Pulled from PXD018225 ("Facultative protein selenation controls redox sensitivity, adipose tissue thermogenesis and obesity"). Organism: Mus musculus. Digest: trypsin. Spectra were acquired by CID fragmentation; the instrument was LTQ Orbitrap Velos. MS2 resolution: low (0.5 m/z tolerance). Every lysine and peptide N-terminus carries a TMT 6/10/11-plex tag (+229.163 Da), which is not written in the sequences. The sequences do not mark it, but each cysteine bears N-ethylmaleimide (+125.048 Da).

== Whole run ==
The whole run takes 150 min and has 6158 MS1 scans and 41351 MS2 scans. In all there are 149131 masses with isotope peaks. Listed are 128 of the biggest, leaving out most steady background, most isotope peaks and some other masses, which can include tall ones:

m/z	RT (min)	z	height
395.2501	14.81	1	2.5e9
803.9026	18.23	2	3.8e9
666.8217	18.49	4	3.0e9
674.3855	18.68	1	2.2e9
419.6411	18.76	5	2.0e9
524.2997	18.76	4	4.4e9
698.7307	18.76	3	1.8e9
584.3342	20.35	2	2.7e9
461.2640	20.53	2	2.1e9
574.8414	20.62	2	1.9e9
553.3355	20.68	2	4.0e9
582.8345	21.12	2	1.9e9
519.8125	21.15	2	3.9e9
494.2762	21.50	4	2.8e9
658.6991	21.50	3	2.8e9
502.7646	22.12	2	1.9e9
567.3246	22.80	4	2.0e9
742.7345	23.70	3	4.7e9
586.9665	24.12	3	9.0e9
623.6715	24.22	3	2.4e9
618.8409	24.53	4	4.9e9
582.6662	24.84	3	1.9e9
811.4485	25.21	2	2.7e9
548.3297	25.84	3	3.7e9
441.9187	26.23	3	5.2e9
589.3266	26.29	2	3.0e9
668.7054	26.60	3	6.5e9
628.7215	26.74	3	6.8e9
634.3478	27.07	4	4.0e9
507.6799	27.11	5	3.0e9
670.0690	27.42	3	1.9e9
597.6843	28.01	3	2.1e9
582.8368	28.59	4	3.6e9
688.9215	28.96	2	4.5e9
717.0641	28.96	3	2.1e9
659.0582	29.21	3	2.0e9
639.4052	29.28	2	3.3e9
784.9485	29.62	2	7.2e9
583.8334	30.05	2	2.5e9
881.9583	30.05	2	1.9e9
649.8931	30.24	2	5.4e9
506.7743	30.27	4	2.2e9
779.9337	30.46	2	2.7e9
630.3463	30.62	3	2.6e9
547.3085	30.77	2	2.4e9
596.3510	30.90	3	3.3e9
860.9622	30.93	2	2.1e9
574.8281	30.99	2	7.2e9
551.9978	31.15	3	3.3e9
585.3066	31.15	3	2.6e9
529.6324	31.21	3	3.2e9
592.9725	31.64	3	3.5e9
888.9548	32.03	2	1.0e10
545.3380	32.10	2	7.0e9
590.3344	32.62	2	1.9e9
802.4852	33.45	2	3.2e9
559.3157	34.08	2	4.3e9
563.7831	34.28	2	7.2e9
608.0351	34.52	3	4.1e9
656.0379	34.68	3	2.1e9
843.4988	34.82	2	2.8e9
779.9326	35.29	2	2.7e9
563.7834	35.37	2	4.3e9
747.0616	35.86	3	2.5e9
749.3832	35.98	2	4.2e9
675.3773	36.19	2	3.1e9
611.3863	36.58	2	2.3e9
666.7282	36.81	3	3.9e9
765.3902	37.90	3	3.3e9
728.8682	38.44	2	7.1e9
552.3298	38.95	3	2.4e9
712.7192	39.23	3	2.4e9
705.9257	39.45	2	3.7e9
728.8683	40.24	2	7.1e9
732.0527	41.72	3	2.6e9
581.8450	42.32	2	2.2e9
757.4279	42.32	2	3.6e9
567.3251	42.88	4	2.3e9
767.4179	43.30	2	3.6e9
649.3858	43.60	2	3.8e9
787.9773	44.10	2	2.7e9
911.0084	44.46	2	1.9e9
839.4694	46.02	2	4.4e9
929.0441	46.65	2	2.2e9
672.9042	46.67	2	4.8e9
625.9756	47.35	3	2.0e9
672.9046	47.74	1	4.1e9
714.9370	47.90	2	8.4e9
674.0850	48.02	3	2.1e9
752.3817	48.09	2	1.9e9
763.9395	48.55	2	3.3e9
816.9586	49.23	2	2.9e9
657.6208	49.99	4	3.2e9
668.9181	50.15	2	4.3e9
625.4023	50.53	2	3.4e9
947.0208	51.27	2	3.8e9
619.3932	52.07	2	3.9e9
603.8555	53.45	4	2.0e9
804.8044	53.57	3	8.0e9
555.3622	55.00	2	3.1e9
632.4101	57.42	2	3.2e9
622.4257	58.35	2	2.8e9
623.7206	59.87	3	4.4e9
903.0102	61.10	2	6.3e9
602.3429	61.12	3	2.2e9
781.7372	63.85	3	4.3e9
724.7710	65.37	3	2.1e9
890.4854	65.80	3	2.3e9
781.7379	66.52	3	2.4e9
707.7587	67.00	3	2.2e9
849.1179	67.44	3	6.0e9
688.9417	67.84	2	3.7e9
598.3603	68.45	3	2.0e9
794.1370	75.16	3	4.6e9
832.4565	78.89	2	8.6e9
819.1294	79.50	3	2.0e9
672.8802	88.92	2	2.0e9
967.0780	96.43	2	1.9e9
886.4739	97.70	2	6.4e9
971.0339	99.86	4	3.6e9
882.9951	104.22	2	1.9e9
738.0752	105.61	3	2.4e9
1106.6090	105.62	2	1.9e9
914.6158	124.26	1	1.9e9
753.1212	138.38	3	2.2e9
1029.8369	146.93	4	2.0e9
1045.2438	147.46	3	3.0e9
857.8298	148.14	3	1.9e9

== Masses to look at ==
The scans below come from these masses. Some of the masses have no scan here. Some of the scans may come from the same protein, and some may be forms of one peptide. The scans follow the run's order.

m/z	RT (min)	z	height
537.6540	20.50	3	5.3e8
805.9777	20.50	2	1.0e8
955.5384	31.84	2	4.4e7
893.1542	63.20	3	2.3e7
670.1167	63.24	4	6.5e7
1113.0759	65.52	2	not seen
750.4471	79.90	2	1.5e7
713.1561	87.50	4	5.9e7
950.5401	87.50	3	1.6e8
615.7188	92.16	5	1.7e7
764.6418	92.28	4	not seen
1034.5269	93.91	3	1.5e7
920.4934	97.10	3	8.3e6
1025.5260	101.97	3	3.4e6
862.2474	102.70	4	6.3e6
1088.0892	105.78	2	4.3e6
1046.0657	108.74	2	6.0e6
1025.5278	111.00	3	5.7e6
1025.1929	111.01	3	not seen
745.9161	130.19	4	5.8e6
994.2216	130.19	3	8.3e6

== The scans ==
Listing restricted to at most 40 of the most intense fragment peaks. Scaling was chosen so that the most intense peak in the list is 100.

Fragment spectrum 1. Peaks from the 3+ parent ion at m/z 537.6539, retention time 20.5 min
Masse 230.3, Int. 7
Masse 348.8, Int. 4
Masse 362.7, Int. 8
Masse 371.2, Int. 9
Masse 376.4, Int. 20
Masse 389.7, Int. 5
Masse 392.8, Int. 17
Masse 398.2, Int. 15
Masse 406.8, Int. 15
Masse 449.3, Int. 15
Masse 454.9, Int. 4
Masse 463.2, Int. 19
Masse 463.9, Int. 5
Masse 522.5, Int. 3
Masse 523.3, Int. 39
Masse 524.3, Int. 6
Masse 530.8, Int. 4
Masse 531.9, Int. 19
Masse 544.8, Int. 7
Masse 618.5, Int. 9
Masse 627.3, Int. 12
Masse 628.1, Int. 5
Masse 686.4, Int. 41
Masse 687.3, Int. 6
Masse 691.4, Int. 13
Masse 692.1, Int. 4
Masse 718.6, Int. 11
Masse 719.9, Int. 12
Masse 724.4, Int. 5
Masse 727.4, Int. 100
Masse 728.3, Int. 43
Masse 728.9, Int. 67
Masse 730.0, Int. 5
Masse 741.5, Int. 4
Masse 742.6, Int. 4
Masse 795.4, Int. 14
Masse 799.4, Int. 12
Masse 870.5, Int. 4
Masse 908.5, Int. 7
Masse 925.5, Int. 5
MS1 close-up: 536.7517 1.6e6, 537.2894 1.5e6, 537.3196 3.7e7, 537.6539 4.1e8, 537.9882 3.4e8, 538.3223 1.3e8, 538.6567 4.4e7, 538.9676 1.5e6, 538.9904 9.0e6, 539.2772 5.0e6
Top candidate: SRPGNALYFK
Confidence in the match: 99%
Protein: Delta-sarcoglycan (Sgcd, P82347)
Explained peaks:
376.4 y1+
523.3 y2+
686.4 y3+
799.4 y4+
870.5 y5+
627.3 b4+
741.5 b5+
371.2 b5++
406.8 b6++
925.5 b7+
463.2 b7++
544.8 b8++
618.5 b9++
724.4 b5-NH3+
795.4 b6-NH3+
908.5 b7-NH3+
398.2 b6-NH3++ or b6-H2O++
531.9 parent-H2O+++
524.3 y2+ M+1
687.3 y3+ M+1

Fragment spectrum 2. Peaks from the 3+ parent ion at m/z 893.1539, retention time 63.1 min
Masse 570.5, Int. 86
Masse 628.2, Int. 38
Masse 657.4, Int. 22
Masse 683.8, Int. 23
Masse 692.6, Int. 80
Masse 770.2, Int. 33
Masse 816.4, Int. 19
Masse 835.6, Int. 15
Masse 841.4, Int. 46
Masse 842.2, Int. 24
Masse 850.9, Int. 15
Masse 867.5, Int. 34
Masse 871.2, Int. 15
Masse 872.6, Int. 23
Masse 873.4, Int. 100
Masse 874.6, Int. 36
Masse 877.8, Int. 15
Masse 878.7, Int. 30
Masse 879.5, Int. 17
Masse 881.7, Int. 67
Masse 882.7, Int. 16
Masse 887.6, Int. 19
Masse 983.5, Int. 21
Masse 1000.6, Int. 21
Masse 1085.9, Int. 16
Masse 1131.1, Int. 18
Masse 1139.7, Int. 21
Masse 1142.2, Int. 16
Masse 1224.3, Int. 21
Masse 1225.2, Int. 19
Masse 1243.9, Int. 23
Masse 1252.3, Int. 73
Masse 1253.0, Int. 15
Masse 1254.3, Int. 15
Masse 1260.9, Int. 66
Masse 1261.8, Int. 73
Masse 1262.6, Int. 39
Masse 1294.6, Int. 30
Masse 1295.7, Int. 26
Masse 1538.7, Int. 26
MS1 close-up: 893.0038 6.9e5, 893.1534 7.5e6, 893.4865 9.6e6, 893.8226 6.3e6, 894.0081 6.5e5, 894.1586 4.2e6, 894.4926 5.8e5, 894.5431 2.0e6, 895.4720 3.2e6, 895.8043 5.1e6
Top candidate: TSFGSLKDEDRIFTNLYGR
Confidence in the match: 90%
Protein: NADH dehydrogenase [ubiquinone] flavoprotein 1, mitochondrial (Ndufv1, Q91YT0)
Explained peaks:
983.5 y8+
1139.7 y9+
570.5 y9++
628.2 y10++
692.6 y11++
1294.6 b8+
1538.7 b10+
770.2 b10++
1085.9 b15++
1142.2 b16++
816.4 b17+++
1252.3 b18++
683.8 y11-NH3++ or y11-H2O++
1295.7 b8+ M+1

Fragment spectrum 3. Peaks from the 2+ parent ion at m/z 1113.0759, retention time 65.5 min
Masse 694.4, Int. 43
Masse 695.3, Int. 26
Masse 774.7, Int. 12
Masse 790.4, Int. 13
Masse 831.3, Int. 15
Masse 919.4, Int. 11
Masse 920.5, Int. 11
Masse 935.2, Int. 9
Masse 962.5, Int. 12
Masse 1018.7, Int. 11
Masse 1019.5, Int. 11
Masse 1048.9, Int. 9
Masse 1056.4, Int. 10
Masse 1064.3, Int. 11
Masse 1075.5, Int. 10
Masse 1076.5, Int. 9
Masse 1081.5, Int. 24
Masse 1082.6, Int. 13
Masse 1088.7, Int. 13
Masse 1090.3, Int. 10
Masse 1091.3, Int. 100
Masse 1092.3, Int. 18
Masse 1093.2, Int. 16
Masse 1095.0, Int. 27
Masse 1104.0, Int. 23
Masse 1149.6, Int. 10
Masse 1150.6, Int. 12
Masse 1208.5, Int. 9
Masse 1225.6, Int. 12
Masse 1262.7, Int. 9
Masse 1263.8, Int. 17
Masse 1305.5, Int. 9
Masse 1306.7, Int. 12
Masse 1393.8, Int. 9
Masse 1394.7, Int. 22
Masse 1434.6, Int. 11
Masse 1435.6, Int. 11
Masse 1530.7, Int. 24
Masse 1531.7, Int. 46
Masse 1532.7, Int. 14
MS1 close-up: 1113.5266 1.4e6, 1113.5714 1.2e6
Top candidate: TFTDHMLMVEWNNK with an M+1 precursor
Confidence in the match: 99%
Protein: Branched-chain-amino-acid aminotransferase, mitochondrial (Bcat2, O35855)
Explained peaks:
790.4 y4+
919.4 y5+
1018.7 y6+
1149.6 y7+
1262.7 y8+
1393.8 y9+
1530.7 y10+
694.4 b4+
831.3 b5+
962.5 b6+
1075.5 b7+
1305.5 b9+
1434.6 b10+
1435.6 b10+ M+1

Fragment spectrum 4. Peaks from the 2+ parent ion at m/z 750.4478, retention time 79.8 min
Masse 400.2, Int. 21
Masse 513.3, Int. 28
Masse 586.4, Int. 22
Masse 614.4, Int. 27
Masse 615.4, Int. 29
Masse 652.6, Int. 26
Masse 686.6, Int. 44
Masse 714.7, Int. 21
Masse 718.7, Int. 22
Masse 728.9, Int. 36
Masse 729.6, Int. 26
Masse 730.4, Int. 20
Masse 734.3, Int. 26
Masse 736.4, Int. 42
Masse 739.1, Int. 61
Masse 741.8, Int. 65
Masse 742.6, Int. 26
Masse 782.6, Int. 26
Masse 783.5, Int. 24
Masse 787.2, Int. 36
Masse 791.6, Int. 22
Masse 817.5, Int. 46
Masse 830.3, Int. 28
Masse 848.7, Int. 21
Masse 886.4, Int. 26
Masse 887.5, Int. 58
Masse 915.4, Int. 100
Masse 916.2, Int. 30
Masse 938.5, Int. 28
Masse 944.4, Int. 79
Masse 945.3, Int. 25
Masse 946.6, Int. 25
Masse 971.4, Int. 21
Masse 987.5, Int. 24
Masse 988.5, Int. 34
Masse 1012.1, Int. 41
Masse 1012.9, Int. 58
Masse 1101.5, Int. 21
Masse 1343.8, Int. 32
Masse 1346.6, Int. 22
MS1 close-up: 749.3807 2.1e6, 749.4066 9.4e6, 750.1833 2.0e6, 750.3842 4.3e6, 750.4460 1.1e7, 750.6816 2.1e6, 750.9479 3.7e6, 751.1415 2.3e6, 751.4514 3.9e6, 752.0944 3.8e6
Top candidate: GLLTPMEAVIAR
Confidence in the match: 90%
Protein: URB2 ribosome biogenesis 2 homolog (S. cerevisiae) (Urb2, E9Q7L1)
Explained peaks:
886.4 y8+
987.5 y9+
400.2 b2+
513.3 b3+
614.4 b4+
971.4 b7+
586.4 a4+
741.8 parent-H2O++

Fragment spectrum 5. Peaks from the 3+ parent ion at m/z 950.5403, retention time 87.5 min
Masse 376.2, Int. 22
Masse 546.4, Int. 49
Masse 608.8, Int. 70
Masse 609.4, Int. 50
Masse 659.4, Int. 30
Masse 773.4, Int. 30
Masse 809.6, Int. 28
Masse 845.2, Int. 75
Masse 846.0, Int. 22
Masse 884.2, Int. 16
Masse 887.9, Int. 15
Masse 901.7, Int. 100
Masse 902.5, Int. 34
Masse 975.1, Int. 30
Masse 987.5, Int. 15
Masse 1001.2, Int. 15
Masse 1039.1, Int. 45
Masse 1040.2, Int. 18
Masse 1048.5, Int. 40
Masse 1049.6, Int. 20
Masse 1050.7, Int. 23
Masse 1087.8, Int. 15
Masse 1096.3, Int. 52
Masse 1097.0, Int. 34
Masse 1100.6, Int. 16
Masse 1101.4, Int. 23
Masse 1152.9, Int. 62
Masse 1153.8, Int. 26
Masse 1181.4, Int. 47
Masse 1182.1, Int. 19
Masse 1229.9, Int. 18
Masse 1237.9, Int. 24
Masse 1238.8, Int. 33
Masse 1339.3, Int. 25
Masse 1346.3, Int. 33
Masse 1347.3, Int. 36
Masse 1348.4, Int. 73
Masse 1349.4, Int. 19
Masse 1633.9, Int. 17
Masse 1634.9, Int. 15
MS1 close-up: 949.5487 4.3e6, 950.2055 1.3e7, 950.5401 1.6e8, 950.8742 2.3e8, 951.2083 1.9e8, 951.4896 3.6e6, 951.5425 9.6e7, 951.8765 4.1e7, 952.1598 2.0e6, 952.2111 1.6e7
Top candidate: YQEVVRPDVSSQAIFQNLGIK
Confidence in the match: 99%
Protein: Dimethyladenosine transferase 2, mitochondrial (Tfb2m, Q3TL26)
Explained peaks:
376.2 y1+
546.4 y3+
659.4 y4+
773.4 y5+
1048.5 y7+
1633.9 y13+
1100.6 y18++
608.8 b8++
809.6 b12++
845.2 b13++
975.1 b15++
1039.1 b16++
1096.3 b17++
1152.9 b18++
1181.4 b19++
1237.9 b20++
987.5 b6-NH3+
901.7 b14++ or y6+
1049.6 y7+ M+1
1634.9 y13+ M+1

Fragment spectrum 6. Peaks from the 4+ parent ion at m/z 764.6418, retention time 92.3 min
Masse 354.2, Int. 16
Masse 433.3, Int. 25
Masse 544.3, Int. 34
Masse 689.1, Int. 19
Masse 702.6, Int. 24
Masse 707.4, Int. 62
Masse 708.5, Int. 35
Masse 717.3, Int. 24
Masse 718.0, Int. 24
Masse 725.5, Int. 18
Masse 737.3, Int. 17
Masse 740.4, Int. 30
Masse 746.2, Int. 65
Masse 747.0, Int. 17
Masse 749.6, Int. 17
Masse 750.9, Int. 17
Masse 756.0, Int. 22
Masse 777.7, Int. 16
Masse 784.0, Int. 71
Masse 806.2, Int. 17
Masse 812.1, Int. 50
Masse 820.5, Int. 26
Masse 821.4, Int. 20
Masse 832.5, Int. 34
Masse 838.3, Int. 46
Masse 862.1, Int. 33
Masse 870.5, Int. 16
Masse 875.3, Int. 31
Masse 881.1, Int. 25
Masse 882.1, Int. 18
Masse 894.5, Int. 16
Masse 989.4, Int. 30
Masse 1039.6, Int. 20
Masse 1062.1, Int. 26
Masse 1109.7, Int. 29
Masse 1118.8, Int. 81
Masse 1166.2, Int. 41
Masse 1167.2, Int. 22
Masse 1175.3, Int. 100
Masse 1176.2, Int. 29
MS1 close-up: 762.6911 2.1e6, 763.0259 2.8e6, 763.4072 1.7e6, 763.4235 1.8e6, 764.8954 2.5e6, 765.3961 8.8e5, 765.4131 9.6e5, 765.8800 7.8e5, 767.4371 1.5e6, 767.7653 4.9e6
Top candidate: EVFGSGTACQVCPVHQILYE[Dehydrated]GK
Confidence in the match: 40%
Runners-up: something unlisted (confidence 60%)
Protein: Branched-chain-amino-acid aminotransferase, mitochondrial (Bcat2, O35855), if the peptide is right
Explained peaks:
433.3 y2+
544.3 y3+
707.4 y4+
354.2 y4++
820.5 y5+
812.1 y11++
1039.6 y14++
750.9 y16+++
749.6 b5+
1062.1 b16++
1118.8 b17++
1175.3 b18++
1109.7 b17-H2O++
1166.2 b18-H2O++
717.3 b11++ or y15+++
708.5 y4+ M+1

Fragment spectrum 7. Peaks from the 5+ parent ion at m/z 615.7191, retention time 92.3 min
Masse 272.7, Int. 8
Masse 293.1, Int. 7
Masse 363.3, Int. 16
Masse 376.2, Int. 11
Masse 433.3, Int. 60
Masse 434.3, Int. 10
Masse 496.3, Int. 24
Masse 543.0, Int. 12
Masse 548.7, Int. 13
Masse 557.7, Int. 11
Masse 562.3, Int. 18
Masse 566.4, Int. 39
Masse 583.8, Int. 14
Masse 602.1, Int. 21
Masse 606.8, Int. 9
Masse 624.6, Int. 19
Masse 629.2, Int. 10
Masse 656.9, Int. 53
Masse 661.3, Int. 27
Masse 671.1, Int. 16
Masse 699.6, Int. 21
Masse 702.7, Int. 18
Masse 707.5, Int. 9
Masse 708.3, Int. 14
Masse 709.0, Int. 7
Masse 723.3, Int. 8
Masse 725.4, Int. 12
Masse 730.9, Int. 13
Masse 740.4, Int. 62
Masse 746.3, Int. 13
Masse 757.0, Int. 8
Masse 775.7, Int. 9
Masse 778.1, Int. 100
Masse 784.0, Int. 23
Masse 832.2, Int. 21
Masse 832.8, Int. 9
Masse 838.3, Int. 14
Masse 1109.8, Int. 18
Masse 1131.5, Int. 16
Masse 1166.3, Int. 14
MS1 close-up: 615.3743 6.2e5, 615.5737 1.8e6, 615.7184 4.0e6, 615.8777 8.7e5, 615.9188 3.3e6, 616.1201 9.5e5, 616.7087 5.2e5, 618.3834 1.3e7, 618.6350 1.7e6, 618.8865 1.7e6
Top candidate: EVFGSGTACQVCPVHQILYEGK with an M+1 precursor
Confidence in the match: 90%
Protein: Branched-chain-amino-acid aminotransferase, mitochondrial (Bcat2, O35855)
Explained peaks:
376.2 y1+
433.3 y2+
562.3 y3+
725.4 y4+
363.3 y4++
838.3 y5+
699.6 y14+++
723.3 y15+++
757.0 y16+++
1109.8 b17-H2O++
1166.3 b18-H2O++
708.3 y4-NH3+ or b11-H2O++
434.3 y2+ M+1

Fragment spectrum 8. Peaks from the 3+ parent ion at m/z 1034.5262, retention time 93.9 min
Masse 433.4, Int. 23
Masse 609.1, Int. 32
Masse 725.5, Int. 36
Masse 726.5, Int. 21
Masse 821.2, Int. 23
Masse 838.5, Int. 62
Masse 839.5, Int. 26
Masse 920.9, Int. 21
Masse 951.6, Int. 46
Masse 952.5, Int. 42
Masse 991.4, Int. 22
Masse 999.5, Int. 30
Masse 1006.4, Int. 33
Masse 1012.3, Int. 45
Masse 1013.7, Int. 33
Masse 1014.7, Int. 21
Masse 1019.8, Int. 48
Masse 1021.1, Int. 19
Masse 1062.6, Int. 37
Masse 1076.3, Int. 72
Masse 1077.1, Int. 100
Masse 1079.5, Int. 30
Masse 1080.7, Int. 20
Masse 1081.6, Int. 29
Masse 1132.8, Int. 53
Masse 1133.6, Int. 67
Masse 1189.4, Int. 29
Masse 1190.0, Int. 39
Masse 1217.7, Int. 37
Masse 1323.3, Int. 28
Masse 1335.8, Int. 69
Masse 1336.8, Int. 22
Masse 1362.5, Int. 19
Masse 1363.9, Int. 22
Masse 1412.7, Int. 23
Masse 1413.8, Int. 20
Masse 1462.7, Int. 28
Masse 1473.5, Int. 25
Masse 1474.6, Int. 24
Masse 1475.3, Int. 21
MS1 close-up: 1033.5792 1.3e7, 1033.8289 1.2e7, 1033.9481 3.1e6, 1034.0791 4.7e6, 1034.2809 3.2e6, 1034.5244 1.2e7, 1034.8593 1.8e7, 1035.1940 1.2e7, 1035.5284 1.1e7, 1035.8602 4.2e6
Top candidate: EVFGS[Formyl]GTACQVCPVHQILYEGK
Confidence in the match: 50%
Runners-up: EVFGSGT[Formyl]ACQVCPVHQILYEGK (confidence 30%); something unlisted (confidence 20%)
Protein: Branched-chain-amino-acid aminotransferase, mitochondrial (Bcat2, O35855), if the peptide is right
Explained peaks, taking the likeliest candidate:
433.4 y2+
725.5 y4+
838.5 y5+
951.6 y6+
1079.5 y7+
609.1 y8++
1412.7 y10+
821.2 y11++
1006.4 b8+
1362.5 b10+
1012.3 b15++
1076.3 b16++
1132.8 b17++
1189.4 b18++
1363.9 b21++
1062.6 y7-NH3+
726.5 y4+ M+1
839.5 y5+ M+1
1080.7 y7+ M+1
1413.8 y10+ M+1

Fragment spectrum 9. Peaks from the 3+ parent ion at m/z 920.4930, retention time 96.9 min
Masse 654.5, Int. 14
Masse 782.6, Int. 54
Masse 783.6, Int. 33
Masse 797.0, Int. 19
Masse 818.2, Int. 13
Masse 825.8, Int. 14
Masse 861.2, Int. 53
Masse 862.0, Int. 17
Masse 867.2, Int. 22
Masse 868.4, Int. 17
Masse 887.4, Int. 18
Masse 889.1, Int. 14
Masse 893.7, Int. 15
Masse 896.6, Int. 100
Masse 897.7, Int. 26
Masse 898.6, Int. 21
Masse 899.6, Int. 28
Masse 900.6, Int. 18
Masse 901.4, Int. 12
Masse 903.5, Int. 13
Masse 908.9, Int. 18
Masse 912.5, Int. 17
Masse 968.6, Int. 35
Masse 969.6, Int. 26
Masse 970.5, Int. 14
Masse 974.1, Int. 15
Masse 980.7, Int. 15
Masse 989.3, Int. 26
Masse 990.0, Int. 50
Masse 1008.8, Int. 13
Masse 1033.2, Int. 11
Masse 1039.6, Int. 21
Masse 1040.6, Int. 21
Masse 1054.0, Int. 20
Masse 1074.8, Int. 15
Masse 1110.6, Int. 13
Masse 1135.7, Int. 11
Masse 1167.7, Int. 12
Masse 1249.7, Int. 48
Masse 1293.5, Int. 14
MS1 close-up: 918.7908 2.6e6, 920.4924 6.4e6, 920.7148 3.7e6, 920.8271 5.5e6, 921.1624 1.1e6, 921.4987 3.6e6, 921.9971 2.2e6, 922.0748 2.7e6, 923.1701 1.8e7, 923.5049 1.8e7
Top candidate: QIEGHTICALGDGAAWPVQGLIR
Confidence in the match: 90%
Protein: NADH dehydrogenase [ubiquinone] flavoprotein 1, mitochondrial (Ndufv1, Q91YT0)
Explained peaks:
782.6 y7+
968.6 y8+
1039.6 y9+
1110.6 y10+
1167.7 y11+
1008.8 b7+
654.5 b9++
797.0 b12++
825.8 b13++
861.2 b14++
896.6 b15++
1293.5 b22++
980.7 b16-H2O++ or a7+
783.6 y7+ M+1
969.6 y8+ M+1

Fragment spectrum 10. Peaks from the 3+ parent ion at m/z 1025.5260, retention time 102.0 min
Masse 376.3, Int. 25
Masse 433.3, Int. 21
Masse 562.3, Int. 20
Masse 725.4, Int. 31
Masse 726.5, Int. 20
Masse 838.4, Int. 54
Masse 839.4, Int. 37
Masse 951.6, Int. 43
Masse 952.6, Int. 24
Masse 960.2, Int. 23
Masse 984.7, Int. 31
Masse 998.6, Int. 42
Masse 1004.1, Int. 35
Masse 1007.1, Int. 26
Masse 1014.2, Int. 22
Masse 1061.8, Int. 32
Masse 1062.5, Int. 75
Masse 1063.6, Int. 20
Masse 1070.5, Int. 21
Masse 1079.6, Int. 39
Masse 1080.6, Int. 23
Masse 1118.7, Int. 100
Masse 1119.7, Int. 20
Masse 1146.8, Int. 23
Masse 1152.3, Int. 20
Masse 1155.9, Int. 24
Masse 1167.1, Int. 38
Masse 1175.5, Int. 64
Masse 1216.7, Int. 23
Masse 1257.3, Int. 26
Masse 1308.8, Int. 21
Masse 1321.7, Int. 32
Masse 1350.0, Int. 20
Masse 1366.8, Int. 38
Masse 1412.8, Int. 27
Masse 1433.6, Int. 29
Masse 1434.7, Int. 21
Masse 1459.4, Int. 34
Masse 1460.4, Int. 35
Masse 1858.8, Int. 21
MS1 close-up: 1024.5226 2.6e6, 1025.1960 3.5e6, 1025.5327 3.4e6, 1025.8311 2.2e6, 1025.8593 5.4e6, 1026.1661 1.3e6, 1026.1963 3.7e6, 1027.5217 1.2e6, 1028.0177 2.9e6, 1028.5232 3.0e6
Top candidate: EVFGSGTACQ[Deamidated]VCPVHQILYEGK
Confidence in the match: 85%
Runners-up: something unlisted (confidence 15%)
Protein: Branched-chain-amino-acid aminotransferase, mitochondrial (Bcat2, O35855)
Explained peaks:
376.3 y1+
433.3 y2+
562.3 y3+
725.4 y4+
838.4 y5+
951.6 y6+
1079.6 y7+
1216.7 y8+
1412.8 y10+
1308.8 y20++
1858.8 b14+
998.6 b15++
1062.5 b16++
1175.5 b18++
1257.3 b19++
1321.7 b20++
839.4 y5+ M+1
952.6 y6+ M+1
1080.6 y7+ M+1

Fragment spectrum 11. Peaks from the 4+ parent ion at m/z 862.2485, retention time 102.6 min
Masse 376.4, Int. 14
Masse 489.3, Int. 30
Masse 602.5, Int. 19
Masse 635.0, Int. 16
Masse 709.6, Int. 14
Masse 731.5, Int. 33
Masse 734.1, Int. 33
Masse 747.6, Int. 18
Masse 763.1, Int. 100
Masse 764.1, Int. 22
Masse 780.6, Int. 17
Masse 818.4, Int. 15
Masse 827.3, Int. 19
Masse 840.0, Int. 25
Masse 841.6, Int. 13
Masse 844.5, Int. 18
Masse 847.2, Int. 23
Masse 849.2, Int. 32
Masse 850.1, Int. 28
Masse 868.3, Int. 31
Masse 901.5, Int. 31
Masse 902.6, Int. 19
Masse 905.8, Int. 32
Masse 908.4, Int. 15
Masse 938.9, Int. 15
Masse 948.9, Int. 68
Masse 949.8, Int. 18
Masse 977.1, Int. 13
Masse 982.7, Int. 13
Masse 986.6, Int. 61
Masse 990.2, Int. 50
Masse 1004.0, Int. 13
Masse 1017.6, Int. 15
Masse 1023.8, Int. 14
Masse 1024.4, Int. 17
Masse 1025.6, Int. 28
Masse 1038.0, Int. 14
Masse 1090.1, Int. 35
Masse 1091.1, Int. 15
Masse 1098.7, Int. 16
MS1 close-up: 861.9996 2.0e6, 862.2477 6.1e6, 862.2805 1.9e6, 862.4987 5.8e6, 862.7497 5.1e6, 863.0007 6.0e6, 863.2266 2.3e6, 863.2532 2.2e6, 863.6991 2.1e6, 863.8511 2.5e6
Top candidate: unassigned

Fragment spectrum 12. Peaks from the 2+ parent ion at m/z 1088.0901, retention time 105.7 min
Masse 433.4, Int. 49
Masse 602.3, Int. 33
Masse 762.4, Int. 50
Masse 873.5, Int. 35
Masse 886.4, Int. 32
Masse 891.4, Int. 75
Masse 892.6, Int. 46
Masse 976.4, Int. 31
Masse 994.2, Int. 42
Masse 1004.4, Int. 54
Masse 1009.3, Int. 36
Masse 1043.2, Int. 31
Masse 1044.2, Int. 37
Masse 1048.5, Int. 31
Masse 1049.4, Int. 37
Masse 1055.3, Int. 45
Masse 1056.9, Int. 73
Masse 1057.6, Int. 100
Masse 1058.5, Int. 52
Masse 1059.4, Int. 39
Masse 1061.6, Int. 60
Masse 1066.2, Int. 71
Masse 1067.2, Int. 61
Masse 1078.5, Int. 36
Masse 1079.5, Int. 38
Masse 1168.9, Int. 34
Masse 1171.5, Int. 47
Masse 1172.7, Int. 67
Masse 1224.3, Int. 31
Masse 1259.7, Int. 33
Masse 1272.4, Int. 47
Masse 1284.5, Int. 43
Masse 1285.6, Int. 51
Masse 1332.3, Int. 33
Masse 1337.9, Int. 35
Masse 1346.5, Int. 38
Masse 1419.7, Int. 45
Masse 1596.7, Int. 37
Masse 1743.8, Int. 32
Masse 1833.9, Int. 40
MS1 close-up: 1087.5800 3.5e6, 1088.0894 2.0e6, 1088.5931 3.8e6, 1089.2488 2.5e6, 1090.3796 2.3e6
Top candidate: ICGEETALIESIEGK
Confidence in the match: 90%
Protein: NADH dehydrogenase [ubiquinone] flavoprotein 1, mitochondrial (Ndufv1, Q91YT0)
Explained peaks:
433.4 y2+
762.4 y5+
891.4 y6+
1004.4 y7+
886.4 b5+
1171.5 b8+
1284.5 b9+
892.6 y6+ M+1

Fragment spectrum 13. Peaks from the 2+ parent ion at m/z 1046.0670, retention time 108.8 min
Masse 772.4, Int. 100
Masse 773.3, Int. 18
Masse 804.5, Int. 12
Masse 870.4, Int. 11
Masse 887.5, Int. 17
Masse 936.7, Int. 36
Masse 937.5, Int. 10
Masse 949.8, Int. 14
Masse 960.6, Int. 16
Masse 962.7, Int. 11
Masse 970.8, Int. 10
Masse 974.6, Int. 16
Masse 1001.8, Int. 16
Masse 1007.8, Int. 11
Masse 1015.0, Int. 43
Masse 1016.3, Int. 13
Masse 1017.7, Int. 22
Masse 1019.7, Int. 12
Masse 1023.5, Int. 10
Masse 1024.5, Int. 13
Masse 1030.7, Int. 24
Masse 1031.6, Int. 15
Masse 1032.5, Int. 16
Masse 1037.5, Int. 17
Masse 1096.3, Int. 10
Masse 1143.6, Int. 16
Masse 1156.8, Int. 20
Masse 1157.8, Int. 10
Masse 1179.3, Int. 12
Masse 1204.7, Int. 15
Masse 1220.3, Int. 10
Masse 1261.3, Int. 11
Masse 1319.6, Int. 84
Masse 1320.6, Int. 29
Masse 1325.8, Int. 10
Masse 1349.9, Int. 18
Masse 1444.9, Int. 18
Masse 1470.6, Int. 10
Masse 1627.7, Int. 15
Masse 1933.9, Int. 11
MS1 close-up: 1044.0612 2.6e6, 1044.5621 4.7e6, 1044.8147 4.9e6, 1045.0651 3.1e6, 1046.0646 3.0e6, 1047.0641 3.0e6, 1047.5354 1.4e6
Top candidate: FSPLTANLMN[Deamidated]LLAENGR
Confidence in the match: 40%
Runners-up: something unlisted (confidence 60%)
Protein: ATP synthase peripheral stalk subunit OSCP, mitochondrial (Atp5po, Q9DB20), if the peptide is right
Explained peaks:
772.4 y7+
887.5 y8+
1627.7 y15+
960.6 b7+
1204.7 b9+
1319.6 b10+
870.4 y8-NH3+
773.3 y7+ M+1
1320.6 b10+ M+1

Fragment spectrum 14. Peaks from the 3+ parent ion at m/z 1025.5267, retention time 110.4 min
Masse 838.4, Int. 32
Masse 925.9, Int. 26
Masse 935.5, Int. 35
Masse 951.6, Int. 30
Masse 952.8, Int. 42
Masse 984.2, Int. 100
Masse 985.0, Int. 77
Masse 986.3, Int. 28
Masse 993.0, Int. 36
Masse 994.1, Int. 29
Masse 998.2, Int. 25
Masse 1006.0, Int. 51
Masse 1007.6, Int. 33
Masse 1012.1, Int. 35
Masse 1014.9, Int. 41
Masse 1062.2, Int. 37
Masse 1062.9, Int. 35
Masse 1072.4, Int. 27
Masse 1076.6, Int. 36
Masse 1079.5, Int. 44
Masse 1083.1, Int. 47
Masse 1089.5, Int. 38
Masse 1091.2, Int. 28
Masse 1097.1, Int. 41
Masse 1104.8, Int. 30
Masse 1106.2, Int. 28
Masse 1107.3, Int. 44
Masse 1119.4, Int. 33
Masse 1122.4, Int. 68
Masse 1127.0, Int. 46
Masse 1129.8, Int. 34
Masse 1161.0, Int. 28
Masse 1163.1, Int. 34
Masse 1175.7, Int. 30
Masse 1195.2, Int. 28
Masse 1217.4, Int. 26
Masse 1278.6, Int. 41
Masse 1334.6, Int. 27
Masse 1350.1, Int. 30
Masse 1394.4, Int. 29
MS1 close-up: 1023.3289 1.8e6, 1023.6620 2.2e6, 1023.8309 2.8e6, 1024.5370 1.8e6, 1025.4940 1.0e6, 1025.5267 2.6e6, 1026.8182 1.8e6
Top candidate: no confident match

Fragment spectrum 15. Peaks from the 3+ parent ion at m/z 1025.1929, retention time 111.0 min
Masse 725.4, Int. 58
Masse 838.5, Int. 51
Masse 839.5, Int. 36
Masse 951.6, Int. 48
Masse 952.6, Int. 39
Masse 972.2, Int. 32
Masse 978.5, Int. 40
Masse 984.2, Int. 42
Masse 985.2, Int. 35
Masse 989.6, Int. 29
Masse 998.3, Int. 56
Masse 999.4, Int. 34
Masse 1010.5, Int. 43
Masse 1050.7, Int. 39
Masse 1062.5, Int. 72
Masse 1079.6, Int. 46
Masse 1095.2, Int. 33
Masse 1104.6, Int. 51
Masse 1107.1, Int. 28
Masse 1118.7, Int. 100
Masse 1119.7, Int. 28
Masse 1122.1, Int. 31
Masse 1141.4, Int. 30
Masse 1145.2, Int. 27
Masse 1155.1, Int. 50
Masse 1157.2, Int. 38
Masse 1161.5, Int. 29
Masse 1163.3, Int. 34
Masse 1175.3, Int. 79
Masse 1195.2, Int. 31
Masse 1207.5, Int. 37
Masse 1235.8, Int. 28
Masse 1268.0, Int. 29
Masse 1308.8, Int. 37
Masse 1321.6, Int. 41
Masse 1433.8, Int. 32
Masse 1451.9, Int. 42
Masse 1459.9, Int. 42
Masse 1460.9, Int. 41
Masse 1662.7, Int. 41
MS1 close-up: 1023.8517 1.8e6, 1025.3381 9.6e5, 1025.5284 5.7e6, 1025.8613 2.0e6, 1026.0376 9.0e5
Against scan 10, this peptide measures about 1.00 Da lighter. The peaks in common include that scan's b15++, b18++, b20++, y4+, y5+, y6+, y7+ and y20++.
Top candidate: EVFGSGTACQVCPVHQILYEGK
Confidence in the match: 90%
Protein: Branched-chain-amino-acid aminotransferase, mitochondrial (Bcat2, O35855)
Explained peaks:
725.4 y4+
838.5 y5+
951.6 y6+
1079.6 y7+
1163.3 y17++
1308.8 y20++
978.5 b8+
1433.8 b11+
998.3 b15++
1118.7 b17++
1175.3 b18++
1321.6 b20++

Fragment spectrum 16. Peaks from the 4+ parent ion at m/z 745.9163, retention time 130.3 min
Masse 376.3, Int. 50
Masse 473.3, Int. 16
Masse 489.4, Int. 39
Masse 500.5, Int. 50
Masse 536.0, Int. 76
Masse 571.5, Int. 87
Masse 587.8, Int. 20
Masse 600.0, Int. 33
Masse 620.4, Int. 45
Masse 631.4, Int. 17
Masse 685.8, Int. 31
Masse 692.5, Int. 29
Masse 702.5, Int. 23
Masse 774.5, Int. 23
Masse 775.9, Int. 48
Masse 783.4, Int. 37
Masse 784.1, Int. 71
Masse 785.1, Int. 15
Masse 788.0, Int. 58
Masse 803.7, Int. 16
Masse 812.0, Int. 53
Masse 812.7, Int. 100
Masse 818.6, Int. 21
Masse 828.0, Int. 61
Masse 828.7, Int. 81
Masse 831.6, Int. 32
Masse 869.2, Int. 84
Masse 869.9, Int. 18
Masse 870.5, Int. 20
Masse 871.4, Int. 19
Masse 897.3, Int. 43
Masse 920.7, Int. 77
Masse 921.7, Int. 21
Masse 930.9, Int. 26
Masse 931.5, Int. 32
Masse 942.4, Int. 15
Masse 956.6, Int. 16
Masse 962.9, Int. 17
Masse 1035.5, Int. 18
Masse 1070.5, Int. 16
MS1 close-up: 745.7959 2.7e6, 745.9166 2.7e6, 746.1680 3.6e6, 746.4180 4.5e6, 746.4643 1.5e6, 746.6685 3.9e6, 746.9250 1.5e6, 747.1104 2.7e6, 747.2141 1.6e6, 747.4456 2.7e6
Top candidate: GGLELGDAGAAGQPVLTNPWNIMIK
Confidence in the match: 90%
Protein: Deoxynucleotidyltransferase terminal-interacting protein 1 (Dnttip1, Q99LB0)
Explained peaks:
376.3 y1+
489.4 y2+
620.4 y3+
828.0 y12++
920.7 y14++
942.4 b8+
1070.5 b10+
600.0 b12++
818.6 b16++
869.2 b17++

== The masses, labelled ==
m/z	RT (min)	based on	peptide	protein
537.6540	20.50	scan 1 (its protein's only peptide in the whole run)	SRPGNALYFK	Sgcd (rests on one peptide)
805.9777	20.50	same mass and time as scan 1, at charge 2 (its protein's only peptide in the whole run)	SRPGNALYFK	Sgcd (rests on one peptide)
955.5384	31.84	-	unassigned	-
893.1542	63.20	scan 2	TSFGSLKDEDRIFTNLYGR	Ndufv1
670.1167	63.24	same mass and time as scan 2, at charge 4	TSFGSLKDEDRIFTNLYGR	Ndufv1
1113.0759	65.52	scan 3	TFTDHMLMVEWNNK with an M+1 precursor	Bcat2
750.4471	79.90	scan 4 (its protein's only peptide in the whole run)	GLLTPMEAVIAR	Urb2 (rests on one peptide)
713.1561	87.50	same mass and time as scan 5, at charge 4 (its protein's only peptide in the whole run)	YQEVVRPDVSSQAIFQNLGIK	Tfb2m (rests on one peptide)
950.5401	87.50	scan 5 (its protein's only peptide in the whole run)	YQEVVRPDVSSQAIFQNLGIK	Tfb2m (rests on one peptide)
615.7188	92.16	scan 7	EVFGSGTACQVCPVHQILYEGK with an M+1 precursor	Bcat2
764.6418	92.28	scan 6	EVFGSGTACQVCPVHQILYE[Dehydrated]GK (only a guess)	Bcat2, if the peptide is right
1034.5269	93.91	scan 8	EVFGS[Formyl]GTACQVCPVHQILYEGK (uncertain)	Bcat2, if the peptide is right
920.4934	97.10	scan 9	QIEGHTICALGDGAAWPVQGLIR	Ndufv1
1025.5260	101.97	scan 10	EVFGSGTACQ[Deamidated]VCPVHQILYEGK	Bcat2
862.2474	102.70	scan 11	unassigned	-
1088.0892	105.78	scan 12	ICGEETALIESIEGK	Ndufv1
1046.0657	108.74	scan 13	FSPLTANLMN[Deamidated]LLAENGR (only a guess)	Atp5po, if the peptide is right
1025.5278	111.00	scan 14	unassigned	-
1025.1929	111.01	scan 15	EVFGSGTACQVCPVHQILYEGK	Bcat2
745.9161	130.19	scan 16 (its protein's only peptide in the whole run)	GGLELGDAGAAGQPVLTNPWNIMIK	Dnttip1 (rests on one peptide)
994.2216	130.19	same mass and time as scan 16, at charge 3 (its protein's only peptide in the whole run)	GGLELGDAGAAGQPVLTNPWNIMIK	Dnttip1 (rests on one peptide)

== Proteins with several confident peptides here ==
- Scans 2, 9 and 12: 3 peptides of NADH dehydrogenase [ubiquinone] flavoprotein 1, mitochondrial (Ndufv1, Q91YT0). These scans cover residues 30-48, 205-219 and 418-440 of its 464 residues.
- Scans 3, 7, 10 and 15: 2 peptides of Branched-chain-amino-acid aminotransferase, mitochondrial (Bcat2, O35855). These scans cover residues 60-73 and 335-356 of its 393 residues. Scans 6 and 8 may belong here too.